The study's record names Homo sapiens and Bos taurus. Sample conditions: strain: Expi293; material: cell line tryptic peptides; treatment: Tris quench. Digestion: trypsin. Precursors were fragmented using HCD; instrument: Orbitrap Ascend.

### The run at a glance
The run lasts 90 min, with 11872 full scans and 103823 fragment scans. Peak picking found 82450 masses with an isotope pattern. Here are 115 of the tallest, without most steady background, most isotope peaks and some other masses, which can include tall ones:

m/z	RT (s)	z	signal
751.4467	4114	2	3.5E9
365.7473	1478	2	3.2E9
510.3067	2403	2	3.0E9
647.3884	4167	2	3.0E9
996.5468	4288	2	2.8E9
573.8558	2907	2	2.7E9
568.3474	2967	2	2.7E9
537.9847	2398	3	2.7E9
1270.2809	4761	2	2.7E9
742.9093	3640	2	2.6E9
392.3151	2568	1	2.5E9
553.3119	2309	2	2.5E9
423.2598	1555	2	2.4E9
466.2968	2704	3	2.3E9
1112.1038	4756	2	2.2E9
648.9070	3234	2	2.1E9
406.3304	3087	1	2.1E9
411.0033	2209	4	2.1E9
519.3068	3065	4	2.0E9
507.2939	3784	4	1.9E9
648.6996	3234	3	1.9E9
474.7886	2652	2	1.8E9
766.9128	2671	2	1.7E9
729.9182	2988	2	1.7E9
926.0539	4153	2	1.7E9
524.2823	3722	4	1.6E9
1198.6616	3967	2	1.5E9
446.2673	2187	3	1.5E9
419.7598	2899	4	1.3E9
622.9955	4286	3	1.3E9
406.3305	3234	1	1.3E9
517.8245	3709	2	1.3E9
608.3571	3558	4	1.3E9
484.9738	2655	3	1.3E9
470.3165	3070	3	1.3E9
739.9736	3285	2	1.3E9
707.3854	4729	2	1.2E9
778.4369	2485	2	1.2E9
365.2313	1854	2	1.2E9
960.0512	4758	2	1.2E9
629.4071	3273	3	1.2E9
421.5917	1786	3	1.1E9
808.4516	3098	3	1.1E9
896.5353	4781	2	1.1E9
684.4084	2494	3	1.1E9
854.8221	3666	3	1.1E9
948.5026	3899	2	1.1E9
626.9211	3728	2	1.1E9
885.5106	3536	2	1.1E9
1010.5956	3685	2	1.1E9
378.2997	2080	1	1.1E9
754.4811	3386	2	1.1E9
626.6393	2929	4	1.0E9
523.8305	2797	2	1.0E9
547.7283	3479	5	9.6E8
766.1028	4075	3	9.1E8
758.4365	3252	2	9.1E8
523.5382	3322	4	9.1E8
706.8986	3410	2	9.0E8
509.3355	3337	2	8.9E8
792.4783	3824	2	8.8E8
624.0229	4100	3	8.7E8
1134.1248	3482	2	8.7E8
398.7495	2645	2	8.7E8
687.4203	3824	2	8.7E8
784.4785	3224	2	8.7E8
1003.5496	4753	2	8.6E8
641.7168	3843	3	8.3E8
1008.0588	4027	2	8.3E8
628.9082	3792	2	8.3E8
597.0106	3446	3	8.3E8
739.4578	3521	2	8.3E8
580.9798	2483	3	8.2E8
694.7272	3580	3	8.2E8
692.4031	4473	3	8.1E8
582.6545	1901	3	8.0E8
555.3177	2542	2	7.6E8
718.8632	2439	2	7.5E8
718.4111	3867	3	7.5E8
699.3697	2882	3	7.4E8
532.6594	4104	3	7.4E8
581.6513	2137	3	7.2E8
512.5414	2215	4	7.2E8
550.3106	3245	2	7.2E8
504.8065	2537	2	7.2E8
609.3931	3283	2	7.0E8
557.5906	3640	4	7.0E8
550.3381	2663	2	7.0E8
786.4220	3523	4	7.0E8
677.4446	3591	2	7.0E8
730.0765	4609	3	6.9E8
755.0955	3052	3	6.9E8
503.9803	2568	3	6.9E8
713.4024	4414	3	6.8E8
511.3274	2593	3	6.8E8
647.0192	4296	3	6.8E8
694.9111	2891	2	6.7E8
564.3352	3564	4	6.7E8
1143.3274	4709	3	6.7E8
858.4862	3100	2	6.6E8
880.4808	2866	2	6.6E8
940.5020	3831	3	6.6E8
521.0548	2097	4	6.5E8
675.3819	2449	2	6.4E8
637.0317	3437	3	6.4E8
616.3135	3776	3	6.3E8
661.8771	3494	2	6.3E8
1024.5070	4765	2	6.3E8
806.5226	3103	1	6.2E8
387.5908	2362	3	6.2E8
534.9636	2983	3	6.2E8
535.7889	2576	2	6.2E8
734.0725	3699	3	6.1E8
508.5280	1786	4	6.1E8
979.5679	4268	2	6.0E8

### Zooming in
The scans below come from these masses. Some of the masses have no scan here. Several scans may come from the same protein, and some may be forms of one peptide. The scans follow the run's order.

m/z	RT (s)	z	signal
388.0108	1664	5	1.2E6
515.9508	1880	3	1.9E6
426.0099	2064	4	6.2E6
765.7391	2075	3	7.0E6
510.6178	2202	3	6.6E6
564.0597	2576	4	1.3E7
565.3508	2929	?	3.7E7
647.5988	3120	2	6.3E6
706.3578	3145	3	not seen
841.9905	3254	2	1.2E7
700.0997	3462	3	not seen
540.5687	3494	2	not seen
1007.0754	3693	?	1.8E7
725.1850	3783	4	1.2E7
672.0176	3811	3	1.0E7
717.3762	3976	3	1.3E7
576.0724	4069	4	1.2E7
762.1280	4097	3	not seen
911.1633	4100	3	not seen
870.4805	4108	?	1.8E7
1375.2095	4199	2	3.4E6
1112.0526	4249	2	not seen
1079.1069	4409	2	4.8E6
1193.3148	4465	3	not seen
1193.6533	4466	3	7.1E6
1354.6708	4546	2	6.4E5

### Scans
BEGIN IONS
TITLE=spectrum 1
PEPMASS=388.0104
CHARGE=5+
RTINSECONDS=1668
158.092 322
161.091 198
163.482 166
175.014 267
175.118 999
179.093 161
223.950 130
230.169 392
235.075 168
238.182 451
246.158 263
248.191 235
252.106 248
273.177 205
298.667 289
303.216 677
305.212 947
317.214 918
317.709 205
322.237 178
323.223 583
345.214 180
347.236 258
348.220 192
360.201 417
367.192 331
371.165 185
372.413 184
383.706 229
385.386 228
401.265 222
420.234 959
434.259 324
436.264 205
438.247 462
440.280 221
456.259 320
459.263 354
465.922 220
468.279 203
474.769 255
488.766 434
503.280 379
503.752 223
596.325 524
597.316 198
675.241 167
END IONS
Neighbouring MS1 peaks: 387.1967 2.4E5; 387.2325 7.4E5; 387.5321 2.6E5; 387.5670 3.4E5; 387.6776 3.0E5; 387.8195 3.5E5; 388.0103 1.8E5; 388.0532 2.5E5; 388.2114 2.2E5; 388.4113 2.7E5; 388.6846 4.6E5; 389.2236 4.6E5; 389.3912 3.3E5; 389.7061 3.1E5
Sequence: [TMTpro]-DIRGETLNHHVNAR [0.99]
Source protein: Retinol dehydrogenase 13 (RDH13, Q8NBN7)
Explained peaks:
y1	175.118
y2	246.158
y3	360.201
y4	459.263
y5	596.325
y5^2	298.667
y6^2	367.192
b1	420.234
b3^2	345.214
b5^2	438.247
b6^2	488.766
y1-NH3	158.092
tag ion	305.212

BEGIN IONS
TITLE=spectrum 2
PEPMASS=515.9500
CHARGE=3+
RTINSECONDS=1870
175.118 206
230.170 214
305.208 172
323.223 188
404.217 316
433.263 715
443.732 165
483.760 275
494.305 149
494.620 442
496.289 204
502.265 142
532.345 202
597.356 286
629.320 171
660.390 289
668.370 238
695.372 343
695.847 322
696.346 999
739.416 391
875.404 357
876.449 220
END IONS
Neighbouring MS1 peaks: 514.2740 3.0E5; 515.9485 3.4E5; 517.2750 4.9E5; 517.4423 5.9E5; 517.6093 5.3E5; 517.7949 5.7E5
Sequence: [TMTpro]-QVQM[Oxidation]AATHIAR [0.99]
Source protein: Transcription initiation factor IIB (GTF2B, Q00403)
Explained peaks:
y1	175.118
y5	597.356
y7	739.416
y8^2	443.732
b2	532.345
b3	660.390
parent-CH4SO^3	494.620

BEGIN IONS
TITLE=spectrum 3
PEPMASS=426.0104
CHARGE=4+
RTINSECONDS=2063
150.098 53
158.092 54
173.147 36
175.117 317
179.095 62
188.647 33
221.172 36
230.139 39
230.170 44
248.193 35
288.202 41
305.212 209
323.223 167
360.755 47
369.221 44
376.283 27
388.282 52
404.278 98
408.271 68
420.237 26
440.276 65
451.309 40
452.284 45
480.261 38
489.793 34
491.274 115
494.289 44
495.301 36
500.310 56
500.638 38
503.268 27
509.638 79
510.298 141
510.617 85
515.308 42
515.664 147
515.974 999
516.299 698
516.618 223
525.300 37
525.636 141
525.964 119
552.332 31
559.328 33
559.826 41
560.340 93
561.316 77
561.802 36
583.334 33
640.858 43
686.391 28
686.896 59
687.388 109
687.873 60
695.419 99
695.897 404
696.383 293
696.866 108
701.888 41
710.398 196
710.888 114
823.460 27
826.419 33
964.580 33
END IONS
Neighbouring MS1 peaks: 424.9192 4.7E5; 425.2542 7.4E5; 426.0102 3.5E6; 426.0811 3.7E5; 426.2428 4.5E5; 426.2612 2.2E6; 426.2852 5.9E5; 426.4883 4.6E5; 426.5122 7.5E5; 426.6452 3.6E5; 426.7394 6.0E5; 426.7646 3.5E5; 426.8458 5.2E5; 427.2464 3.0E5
Sequence: [TMTpro]-VYREELK[TMTpro]R [0.90]
Source protein: Annexin A1 (ANXA1, P04083)
Explained peaks:
y1	175.117
y3^2	360.755
y5^2	489.793
b1	404.278
b7^3	509.638
y1-NH3	158.092
y6-NH3^2	559.328
y7-NH3^2	640.858
a1	376.283
tag ion	305.212
y6-NH3^2 iso1	559.826

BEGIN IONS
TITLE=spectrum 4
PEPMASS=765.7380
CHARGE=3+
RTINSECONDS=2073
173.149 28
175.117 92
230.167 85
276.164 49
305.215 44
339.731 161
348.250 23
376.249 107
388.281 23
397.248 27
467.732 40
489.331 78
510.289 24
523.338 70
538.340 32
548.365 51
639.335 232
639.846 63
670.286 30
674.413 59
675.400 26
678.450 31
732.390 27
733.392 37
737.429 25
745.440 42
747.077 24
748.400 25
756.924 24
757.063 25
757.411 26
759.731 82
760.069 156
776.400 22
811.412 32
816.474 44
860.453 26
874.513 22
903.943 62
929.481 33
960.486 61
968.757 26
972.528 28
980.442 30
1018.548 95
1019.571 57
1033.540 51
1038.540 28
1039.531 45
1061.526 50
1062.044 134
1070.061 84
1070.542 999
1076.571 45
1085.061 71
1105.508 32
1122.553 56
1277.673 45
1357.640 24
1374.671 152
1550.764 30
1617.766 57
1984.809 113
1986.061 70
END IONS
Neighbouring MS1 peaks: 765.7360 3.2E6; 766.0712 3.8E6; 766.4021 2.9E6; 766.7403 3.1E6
Sequence: [TMTpro]-ALGQAASDNSGPEDAK[TMTpro]R [0.99]
Source protein: BOS complex subunit NOMO2 (NOMO2, Q5JPE7) (or a close relative)
Explained peaks:
y1	175.117
y3	678.450
y3^2	339.731
y4^2	397.248
y6	1019.571
y6^2	510.289
y9	1277.673
y9^2	639.335
y12	1550.764
y13^2	811.412
y15^2	903.943
y16^2	960.486
b1	376.249
b2	489.331
b4	674.413
b5	745.440
b6	816.474
b8	1018.548
b14	1617.766
y10-H2O	1374.671
a1	348.250
parent-H2O^3	759.731
parent-NH3^3	760.069
tag ion	305.215

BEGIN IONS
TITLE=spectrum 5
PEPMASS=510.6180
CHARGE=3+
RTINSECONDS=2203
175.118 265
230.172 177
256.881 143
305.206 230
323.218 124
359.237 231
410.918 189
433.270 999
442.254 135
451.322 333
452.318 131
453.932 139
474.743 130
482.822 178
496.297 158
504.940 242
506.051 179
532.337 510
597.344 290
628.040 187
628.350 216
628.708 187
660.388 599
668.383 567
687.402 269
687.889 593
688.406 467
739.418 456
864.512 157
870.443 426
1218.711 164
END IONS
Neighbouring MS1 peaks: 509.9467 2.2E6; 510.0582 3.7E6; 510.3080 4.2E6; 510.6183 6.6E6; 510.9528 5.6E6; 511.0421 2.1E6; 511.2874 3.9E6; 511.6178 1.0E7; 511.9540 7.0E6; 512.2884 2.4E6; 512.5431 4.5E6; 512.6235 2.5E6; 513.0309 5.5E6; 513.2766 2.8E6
Against scan 2, the neutral mass is about 16.00 Da lighter. Recurring here: that scan's b2, b3, y1, y5 and y7.
Sequence: [TMTpro]-QVQMAATHIAR [0.99]
Source protein: Transcription initiation factor IIB (GTF2B, Q00403)
Explained peaks:
y1	175.118
y3	359.237
y4	496.297
y5	597.344
y6	668.383
y7	739.418
y8	870.443
b1	433.270
b2	532.337
b3	660.388
parent-NH3^3	504.940

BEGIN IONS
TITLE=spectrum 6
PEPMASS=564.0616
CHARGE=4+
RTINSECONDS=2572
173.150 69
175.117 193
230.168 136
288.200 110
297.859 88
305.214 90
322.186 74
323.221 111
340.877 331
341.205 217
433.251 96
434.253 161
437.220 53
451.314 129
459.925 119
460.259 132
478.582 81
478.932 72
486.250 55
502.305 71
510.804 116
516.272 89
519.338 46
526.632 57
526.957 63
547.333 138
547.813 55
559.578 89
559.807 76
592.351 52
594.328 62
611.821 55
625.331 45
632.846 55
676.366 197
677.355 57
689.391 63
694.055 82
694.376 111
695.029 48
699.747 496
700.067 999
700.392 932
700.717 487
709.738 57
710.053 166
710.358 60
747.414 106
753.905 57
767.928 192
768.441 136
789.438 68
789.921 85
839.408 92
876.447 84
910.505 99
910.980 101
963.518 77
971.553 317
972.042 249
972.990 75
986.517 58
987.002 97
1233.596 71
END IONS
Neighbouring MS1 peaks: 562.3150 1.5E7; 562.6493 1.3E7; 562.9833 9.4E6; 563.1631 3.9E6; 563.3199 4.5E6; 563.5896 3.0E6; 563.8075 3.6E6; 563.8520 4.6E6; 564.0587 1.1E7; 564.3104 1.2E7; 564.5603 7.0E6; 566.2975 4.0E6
Sequence: [TMTpro]-ELEAELEDERK[TMTpro]QR [0.99]
Source protein: Myosin-10 (MYH10, P35580)
Explained peaks:
y1	175.117
y4^3	297.859
y5^2	510.804
y5^3	340.877
y7^2	632.846
y8^2	689.391
y8^3	459.925
y9^2	753.905
y10^2	789.438
y10^3	526.632
y12^2	910.505
b1	434.253
b2	547.333
b3	676.366
b4	747.414
b5	876.447
b8	1233.596
y5-NH3^2	502.305
b6-H2O	971.553
a2	519.338
parent-NH3^4	559.807
tag ion	305.214
y8^3 iso1	460.259

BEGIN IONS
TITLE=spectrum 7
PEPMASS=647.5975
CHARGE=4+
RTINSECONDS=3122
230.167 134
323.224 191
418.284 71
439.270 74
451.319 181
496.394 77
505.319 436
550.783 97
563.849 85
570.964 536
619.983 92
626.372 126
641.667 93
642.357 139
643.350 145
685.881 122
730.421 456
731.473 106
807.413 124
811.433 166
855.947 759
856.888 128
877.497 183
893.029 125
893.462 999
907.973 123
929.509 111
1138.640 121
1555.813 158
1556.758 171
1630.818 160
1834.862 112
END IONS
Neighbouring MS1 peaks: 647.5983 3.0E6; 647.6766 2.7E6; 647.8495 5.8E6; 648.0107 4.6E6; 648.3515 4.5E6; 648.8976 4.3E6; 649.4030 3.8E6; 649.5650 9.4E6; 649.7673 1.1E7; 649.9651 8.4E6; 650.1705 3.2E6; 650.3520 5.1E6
Sequence: unassigned

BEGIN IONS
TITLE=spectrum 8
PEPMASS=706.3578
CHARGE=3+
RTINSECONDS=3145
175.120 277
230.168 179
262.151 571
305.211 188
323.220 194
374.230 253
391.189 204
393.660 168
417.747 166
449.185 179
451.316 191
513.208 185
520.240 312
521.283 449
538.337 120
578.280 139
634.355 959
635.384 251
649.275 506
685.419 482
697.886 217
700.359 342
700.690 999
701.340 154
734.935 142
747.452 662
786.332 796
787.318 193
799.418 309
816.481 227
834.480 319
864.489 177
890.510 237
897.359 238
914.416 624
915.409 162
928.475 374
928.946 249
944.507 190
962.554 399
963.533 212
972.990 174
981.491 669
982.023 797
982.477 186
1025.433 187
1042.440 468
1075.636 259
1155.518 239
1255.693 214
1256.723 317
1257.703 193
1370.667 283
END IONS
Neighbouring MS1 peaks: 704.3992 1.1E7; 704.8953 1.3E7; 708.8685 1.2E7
Sequence: [TMTpro]-SELLSQLQQHEEESR [0.99]
Source protein: Small ribosomal subunit protein mS31 (MRPS31, Q92665)
Explained peaks:
y1	175.120
y2	262.151
y3	391.189
y4	520.240
y5	649.275
y6	786.332
y8	1042.440
y9	1155.518
y9^2	578.280
b2	521.283
b4	747.452
b5	834.480
b6	962.554
b7	1075.636
b11^2	799.418
b13^2	928.475
y7-NH3	897.359
y7-NH3^2	449.185
y8-NH3	1025.433
y8-NH3^2	513.208
b5-H2O	816.481
parent-H2O^3	700.359
parent-NH3^3	700.690
tag ion	305.211

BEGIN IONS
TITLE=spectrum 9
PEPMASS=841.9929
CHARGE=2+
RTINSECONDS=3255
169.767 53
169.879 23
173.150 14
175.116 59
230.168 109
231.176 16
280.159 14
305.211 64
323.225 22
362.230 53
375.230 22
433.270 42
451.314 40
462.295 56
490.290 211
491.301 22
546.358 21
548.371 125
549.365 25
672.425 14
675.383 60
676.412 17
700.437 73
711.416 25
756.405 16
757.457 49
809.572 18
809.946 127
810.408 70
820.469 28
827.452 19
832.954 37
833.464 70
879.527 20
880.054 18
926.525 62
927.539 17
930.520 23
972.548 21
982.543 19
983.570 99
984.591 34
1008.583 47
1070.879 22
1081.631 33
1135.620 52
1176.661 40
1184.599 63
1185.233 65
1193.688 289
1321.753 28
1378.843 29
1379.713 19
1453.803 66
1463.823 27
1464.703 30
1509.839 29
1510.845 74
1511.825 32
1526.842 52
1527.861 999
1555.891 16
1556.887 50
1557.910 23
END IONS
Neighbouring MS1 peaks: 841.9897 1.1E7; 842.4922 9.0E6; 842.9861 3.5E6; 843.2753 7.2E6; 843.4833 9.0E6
Sequence: [TMTpro]-GQPLGPAGVQVSLR [0.99]
Source protein: BOS complex subunit NOMO2 (NOMO2, Q5JPE7) (or a close relative)
Explained peaks:
y1	175.116
y3	375.230
y9	926.525
y10	983.570
y12	1193.688
y13	1321.753
b1	362.230
b2	490.290
b4	700.437
b5	757.457
b8	982.543
b9	1081.631
y12-NH3	1176.661
a2	462.295
a4	672.425
parent-NH3^2	833.464
tag ion	305.211

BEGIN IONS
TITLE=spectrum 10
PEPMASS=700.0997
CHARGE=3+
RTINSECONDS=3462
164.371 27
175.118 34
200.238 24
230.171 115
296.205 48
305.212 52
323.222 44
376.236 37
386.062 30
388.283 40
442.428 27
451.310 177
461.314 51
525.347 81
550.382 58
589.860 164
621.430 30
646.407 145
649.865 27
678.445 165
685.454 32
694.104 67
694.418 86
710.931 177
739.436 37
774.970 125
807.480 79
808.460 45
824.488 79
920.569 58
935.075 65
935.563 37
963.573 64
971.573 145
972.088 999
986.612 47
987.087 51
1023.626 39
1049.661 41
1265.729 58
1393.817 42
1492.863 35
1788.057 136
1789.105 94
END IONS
Sequence: [TMTpro]-AK[TMTpro]LQELEGAVK[TMTpro] [0.99]
Source protein: Myosin-10 (MYH10, P35580)
Explained peaks:
y1	451.310
y2	550.382
y3	621.430
y4	678.445
y5	807.480
y6	920.569
b3^2	461.314
b4^2	525.347
b5^2	589.860
b6^2	646.407
b7^2	710.931
b8^2	739.436
b9^2	774.970
b10^2	824.488
parent-H2O^3	694.104
parent-NH3^3	694.418
tag ion	305.212

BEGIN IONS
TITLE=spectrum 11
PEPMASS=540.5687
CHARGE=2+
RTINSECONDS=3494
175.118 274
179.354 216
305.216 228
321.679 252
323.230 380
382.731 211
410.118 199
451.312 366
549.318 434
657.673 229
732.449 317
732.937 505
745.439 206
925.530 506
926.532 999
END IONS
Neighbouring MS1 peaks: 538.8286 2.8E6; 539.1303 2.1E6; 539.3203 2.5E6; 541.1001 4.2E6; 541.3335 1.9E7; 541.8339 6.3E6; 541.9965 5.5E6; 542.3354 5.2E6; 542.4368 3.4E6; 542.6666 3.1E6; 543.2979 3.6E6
Sequence: unidentified

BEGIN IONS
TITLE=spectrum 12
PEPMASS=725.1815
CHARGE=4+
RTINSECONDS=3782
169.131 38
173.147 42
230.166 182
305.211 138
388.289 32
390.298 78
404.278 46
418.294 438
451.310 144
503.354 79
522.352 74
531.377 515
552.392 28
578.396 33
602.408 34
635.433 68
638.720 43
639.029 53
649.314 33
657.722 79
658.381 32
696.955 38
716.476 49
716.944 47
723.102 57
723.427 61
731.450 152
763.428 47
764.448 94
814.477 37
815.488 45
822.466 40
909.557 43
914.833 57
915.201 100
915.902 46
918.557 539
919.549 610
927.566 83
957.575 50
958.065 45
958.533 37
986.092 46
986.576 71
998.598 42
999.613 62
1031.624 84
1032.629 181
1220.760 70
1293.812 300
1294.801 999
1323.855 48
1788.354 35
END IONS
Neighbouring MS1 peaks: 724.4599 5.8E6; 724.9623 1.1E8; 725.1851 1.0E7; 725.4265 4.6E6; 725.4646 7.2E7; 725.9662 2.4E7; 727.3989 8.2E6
Sequence: [TMTpro]-VVVEPVGPVGFK[TMTpro]PETFRK[TMTpro] [0.90]
Source protein: Large ribosomal subunit protein mL37 (MRPL37, Q9BZE1)
Explained peaks:
y1	451.310
y11^3	638.720
y12^2	986.092
y12^3	657.722
y14^3	723.102
b1	404.278
b2	503.354
b3	602.408
b4	731.450
b6	927.566
b13^2	957.575
b6-H2O	909.557
tag ion	305.211

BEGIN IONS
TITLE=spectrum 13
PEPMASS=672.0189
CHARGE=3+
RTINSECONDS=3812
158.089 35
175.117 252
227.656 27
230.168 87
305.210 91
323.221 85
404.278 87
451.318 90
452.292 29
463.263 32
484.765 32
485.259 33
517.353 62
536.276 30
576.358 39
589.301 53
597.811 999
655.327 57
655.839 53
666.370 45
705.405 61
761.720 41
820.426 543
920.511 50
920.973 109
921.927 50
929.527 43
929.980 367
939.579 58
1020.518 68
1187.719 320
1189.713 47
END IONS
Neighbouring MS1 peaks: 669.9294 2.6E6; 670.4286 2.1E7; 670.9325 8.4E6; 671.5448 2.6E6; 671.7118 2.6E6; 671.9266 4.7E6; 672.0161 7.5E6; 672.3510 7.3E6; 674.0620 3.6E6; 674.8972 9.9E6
Sequence: [TMTpro]-TGLEDPERYLFVDR [0.90]
Source protein: Myosin-10 (MYH10, P35580)
Explained peaks:
y1	175.117
y4	536.276
y7^2	484.765
y9^2	597.811
y10^2	655.327
b3	576.358
b4	705.405
b5	820.426
y1-NH3	158.089
y9-NH3^2	589.301
tag ion	305.210

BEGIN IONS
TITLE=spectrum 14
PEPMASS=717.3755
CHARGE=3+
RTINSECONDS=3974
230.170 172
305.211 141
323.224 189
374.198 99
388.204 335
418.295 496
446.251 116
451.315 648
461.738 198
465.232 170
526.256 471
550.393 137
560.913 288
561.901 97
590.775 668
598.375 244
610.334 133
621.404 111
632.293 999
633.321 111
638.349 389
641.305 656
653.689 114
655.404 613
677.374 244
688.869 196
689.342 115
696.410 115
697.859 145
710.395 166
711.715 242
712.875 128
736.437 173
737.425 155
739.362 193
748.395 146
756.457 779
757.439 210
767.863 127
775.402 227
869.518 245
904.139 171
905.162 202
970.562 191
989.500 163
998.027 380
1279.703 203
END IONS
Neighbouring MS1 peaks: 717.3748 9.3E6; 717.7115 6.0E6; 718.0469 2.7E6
Sequence: [TMTpro]-EGFHFEETLTGFK[TMTpro] [0.99]
Source protein: Phosphopentomutase (PGM2, Q96G03)
Explained peaks:
y1	451.315
y2	598.375
y3	655.404
y4	756.457
b3	638.349
b4	775.402
b4^2	388.204
b5^2	461.738
b6^2	526.256
b7^2	590.775
b8^2	641.305
b9^2	697.859
y10-NH3^2	748.395
b8-H2O^2	632.293
b10-H2O^2	739.362
b11-H2O^2	767.863
parent-NH3^3	711.715
tag ion	305.211

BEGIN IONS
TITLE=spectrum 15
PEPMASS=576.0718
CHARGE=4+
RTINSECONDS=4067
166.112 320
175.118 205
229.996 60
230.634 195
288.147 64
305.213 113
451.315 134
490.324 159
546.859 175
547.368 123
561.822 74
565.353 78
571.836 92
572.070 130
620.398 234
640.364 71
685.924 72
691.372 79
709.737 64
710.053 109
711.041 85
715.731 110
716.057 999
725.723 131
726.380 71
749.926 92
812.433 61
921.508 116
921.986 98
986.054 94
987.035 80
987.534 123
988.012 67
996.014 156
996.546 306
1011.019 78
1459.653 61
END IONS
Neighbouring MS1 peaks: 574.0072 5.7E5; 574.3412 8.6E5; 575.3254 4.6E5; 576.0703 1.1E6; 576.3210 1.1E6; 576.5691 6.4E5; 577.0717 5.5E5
Sequence: [TMTpro]-LK[TMTpro]EIFMQVEDERR [0.99]
Source protein: Myosin-10 (MYH10, P35580)
Explained peaks:
y1	175.118
y2^2	166.112
y3^2	230.634
y4^2	288.147
b3^2	490.324
b4^2	546.859
b5^2	620.398
b6^2	685.924
b10^2	921.508
b11^2	986.054
b12^3	709.737
tag ion	305.213

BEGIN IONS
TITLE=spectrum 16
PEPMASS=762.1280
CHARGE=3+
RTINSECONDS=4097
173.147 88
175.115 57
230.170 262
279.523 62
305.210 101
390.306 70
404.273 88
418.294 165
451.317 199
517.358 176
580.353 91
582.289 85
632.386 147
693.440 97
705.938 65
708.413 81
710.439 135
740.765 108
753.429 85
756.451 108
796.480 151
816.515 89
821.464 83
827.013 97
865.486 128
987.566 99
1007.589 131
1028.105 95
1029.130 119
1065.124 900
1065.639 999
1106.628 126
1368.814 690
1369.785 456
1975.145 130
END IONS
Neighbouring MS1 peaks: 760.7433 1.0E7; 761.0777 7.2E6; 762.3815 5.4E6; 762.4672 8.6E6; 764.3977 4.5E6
Sequence: [TMTpro]-VLDLELK[TMTpro]GDIEK[TMTpro] [0.99]
Source protein: Annexin A1 (ANXA1, P04083)
Explained peaks:
y1	451.317
y2	580.353
y3	693.440
y5	865.486
y7^2	705.938
y9^2	827.013
b1	404.273
b2	517.358
b3	632.386
b7^2	710.439
b9^2	796.480
parent-NH3^3	756.451
tag ion	305.210

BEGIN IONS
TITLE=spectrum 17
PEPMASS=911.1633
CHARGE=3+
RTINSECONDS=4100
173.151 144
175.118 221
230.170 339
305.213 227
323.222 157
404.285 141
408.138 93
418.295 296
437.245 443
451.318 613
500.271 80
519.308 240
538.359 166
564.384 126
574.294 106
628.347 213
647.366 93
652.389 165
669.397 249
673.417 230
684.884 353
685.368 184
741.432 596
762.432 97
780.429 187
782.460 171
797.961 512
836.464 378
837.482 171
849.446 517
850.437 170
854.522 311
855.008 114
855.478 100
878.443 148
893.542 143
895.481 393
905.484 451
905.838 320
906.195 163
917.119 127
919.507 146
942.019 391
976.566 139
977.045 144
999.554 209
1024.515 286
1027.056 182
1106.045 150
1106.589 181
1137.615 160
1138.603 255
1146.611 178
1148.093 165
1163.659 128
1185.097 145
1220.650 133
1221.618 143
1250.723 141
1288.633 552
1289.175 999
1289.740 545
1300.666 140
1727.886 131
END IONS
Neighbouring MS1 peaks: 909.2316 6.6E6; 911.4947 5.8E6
Sequence: [TMTpro]-K[TMTpro]MEEEILLLEDQNSK[TMTpro] [0.85]
Source protein: Myosin-10 (MYH10, P35580)
Explained peaks:
y1	451.318
y2	538.359
y3	652.389
y5	895.481
y6	1024.515
y7	1137.615
b5^2	628.347
b6^2	684.884
b7^2	741.432
b8^2	797.961
b9^2	854.522
b11^2	976.566
y4-H2O	762.432
y5-NH3	878.443
tag ion	305.213

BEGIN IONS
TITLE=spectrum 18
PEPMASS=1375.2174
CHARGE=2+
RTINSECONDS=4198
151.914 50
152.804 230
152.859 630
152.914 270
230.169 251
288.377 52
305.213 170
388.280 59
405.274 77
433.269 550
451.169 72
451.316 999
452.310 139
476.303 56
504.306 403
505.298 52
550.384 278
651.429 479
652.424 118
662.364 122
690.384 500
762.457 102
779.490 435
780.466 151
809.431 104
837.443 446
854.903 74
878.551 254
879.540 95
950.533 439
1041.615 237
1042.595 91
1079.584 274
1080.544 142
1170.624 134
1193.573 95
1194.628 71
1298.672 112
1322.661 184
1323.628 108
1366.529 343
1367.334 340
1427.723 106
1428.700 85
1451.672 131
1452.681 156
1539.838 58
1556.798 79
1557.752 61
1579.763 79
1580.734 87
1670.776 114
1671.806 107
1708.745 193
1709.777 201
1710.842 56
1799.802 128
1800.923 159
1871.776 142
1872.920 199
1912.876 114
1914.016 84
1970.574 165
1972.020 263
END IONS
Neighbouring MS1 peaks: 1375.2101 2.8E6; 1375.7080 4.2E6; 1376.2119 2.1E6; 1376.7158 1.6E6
Sequence: [TMTpro]-QAWFIENEEQEYVQTVK[TMTpro] [0.99]
Source protein: Annexin A1 (ANXA1, P04083)
Explained peaks:
y1	451.316
y2	550.384
y3	651.429
y4	779.490
y5	878.551
y6	1041.615
y10	1556.798
b1	433.269
b2	504.306
b3	690.384
b4	837.443
b5	950.533
b6	1079.584
b8	1322.661
b10	1579.763
y4-NH3	762.457
a1	405.274
tag ion	305.213

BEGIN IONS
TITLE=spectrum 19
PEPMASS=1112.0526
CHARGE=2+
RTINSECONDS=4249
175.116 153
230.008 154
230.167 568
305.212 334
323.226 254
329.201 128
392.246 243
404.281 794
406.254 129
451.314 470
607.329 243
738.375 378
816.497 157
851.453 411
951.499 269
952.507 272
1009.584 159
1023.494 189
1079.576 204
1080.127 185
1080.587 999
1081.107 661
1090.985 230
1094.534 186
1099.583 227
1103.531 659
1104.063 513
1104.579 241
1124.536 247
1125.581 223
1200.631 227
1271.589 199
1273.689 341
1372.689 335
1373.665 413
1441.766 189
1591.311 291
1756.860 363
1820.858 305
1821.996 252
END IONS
Sequence: [TMTpro]-SSQMITFTFANGGVATMR [0.90]
Source protein: Phosphopentomutase (PGM2, Q96G03)
Explained peaks:
y1	175.116
y10	1023.494
y11	1124.536
y13	1372.689
b1	392.246
b3	607.329
b4	738.375
b5	851.453
b6	952.507
b7	1099.583
b8	1200.631
parent-NH3^2	1103.531
tag ion	305.212

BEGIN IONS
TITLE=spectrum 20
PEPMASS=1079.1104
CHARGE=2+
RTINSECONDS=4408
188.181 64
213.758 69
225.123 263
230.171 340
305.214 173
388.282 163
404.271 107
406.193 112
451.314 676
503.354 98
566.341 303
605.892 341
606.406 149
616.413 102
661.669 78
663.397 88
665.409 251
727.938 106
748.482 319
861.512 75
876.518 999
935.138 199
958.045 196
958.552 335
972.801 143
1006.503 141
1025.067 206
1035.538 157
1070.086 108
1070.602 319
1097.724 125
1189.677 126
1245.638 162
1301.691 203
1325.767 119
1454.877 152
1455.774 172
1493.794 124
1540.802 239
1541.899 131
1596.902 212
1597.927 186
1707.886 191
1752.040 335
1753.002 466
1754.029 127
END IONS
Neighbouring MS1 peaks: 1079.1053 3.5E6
Sequence: [Acetyl]-SLYPSLEDLK[TMTpro]VDK[TMTpro] [0.99]
Source protein: Syntenin-1 (SDCBP, O00560)
Explained peaks:
y1	451.314
y2	566.341
y3	665.409
y4	1097.724
y7	1454.877
y7^2	727.938
y10	1752.040
y10^2	876.518
y11^2	958.045
b3	406.193
b2-H2O	225.123
parent-H2O^2	1070.086
parent-NH3^2	1070.602
tag ion	305.214
y11^2 iso1	958.552

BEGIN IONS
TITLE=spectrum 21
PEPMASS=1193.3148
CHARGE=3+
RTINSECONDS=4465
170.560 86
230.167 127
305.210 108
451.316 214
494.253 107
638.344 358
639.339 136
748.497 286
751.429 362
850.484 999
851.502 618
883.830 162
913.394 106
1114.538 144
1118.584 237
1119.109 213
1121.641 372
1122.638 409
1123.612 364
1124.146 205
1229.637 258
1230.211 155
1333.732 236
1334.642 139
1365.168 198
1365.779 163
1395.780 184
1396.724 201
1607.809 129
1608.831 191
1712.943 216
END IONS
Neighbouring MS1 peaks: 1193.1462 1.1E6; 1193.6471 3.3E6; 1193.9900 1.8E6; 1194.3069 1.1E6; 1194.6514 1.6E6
Sequence: [TMTpro]-AFDLVPPEAVPEQK[TMTpro]DPDPEFPTVK[TMTpro] [0.90]
Source protein: Phosphopentomutase (PGM2, Q96G03)
Explained peaks:
y1	451.316
y4	748.497
y7	1121.641
y9	1333.732
b3	638.344
b4	751.429
b5	850.484
tag ion	305.210
y7 iso1	1122.638

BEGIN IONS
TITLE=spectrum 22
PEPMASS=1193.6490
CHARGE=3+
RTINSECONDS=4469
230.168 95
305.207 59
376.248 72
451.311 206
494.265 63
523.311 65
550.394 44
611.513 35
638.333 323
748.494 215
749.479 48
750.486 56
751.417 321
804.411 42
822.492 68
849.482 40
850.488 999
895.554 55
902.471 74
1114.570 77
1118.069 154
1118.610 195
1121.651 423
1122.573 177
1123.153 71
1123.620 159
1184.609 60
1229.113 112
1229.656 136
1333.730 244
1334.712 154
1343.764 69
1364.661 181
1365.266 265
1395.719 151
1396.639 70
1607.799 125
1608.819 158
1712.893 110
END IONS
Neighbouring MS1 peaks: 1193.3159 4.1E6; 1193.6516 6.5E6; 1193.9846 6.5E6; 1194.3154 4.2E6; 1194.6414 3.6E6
Against scan 21, this peptide measures about 1.00 Da heavier. Recurring here: scan 21's b4, b5, y4, y7 and y9.
Sequence: [TMTpro]-AFDLVPPEAVPEQ[Deamidated]K[TMTpro]DPDPEFPTVK[TMTpro] [0.65]; else [TMTpro]-AFDLVPPEAVPEQK[TMTpro]DPDPEFPTVK[TMTpro] at M+1 [0.20]
Source protein: Phosphopentomutase (PGM2, Q96G03)
Explained peaks, taking the likeliest candidate:
y2	550.394
y4	748.494
y5	895.554
y7	1121.651
y9	1333.730
y14^2	1118.610
b1	376.248
b2	523.311
b4	751.417
b5	850.488
b10	1343.764
b15^2	1123.620
b17^2	1229.656

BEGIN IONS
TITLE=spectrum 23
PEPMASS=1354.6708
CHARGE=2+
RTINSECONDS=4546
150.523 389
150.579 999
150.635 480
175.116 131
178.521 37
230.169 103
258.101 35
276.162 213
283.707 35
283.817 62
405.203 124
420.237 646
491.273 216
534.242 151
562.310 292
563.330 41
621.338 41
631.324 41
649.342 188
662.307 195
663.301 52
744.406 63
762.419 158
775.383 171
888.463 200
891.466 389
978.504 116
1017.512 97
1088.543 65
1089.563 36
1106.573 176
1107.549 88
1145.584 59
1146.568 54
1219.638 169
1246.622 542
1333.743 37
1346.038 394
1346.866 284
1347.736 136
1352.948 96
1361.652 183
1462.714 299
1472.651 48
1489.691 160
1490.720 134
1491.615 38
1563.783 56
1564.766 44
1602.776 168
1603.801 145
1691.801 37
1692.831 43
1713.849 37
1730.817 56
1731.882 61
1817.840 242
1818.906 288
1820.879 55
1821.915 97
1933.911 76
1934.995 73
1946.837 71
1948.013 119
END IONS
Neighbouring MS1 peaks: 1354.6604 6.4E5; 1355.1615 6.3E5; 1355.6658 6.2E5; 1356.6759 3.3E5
Sequence: [TMTpro]-DAASLESQLQDTQELLQEETR [0.99]
Source protein: Myosin-10 (MYH10, P35580)
Explained peaks:
y1	175.116
y2	276.162
y3	405.203
y4	534.242
y5	662.307
y6	775.383
y7	888.463
y8	1017.512
y9	1145.584
y10	1246.622
y11	1361.652
y12	1489.691
y13	1602.776
y14	1730.817
y15	1817.840
b1	420.237
b2	491.273
b3	562.310
b4	649.342
b5	762.419
b6	891.466
b7	978.504
b8	1106.573
b9	1219.638
b11	1462.714
b12	1563.783
b13	1691.801
b14	1820.879
b15	1933.911
y12-NH3	1472.651
y14-NH3	1713.849
b4-H2O	631.324
b5-H2O	744.406
b8-H2O	1088.543

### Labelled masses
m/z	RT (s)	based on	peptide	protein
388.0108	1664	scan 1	[TMTpro]-DIRGETLNHHVNAR	RDH13
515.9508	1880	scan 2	[TMTpro]-QVQM[Oxidation]AATHIAR	GTF2B
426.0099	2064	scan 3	[TMTpro]-VYREELK[TMTpro]R	ANXA1
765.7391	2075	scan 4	[TMTpro]-ALGQAASDNSGPEDAK[TMTpro]R	NOMO2 (or a close relative)
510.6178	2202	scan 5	[TMTpro]-QVQMAATHIAR	GTF2B
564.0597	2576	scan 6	[TMTpro]-ELEAELEDERK[TMTpro]QR	MYH10
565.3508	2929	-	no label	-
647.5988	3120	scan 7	no label	-
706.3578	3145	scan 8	[TMTpro]-SELLSQLQQHEEESR	MRPS31
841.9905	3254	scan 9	[TMTpro]-GQPLGPAGVQVSLR	NOMO2 (or a close relative)
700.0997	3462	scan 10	[TMTpro]-AK[TMTpro]LQELEGAVK[TMTpro]	MYH10
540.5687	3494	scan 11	no label	-
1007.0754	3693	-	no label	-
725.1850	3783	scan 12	[TMTpro]-VVVEPVGPVGFK[TMTpro]PETFRK[TMTpro]	MRPL37
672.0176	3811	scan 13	[TMTpro]-TGLEDPERYLFVDR	MYH10
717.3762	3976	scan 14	[TMTpro]-EGFHFEETLTGFK[TMTpro]	PGM2
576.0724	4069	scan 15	[TMTpro]-LK[TMTpro]EIFMQVEDERR	MYH10
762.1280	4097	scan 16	[TMTpro]-VLDLELK[TMTpro]GDIEK[TMTpro]	ANXA1
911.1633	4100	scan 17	[TMTpro]-K[TMTpro]MEEEILLLEDQNSK[TMTpro]	MYH10
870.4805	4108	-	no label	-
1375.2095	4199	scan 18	[TMTpro]-QAWFIENEEQEYVQTVK[TMTpro]	ANXA1
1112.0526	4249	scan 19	[TMTpro]-SSQMITFTFANGGVATMR	PGM2
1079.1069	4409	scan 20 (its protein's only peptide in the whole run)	[Acetyl]-SLYPSLEDLK[TMTpro]VDK[TMTpro]	SDCBP (rests on one peptide)
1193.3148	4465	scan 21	[TMTpro]-AFDLVPPEAVPEQK[TMTpro]DPDPEFPTVK[TMTpro]	PGM2
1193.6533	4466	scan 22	[TMTpro]-AFDLVPPEAVPEQ[Deamidated]K[TMTpro]DPDPEFPTVK[TMTpro] (uncertain)	PGM2
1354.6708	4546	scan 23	[TMTpro]-DAASLESQLQDTQELLQEETR	MYH10

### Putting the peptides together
- Scans 3, 16 and 18: 3 peptides of Annexin A1 (ANXA1, P04083). These scans cover residues 10-26, 155-162 and 251-262 of its 346 residues.
- Scans 4 and 9: 2 peptides of BOS complex subunit NOMO2 (NOMO2, Q5JPE7). These scans cover residues 139-152 and 1196-1212 of its 1267 residues. Each could also come from a close relative.
- Scans 6, 10, 13, 15, 17 and 23: 6 peptides of Myosin-10 (MYH10, P35580). These scans cover residues 5-18, 982-996, 1309-1329, 1600-1612, 1799-1809 and 1851-1863 of its 1976 residues.
- Scans 14, 19, 21 and 22: 3 peptides of Phosphopentomutase (PGM2, Q96G03). These scans cover residues 269-292, 391-403 and 541-558 of its 612 residues.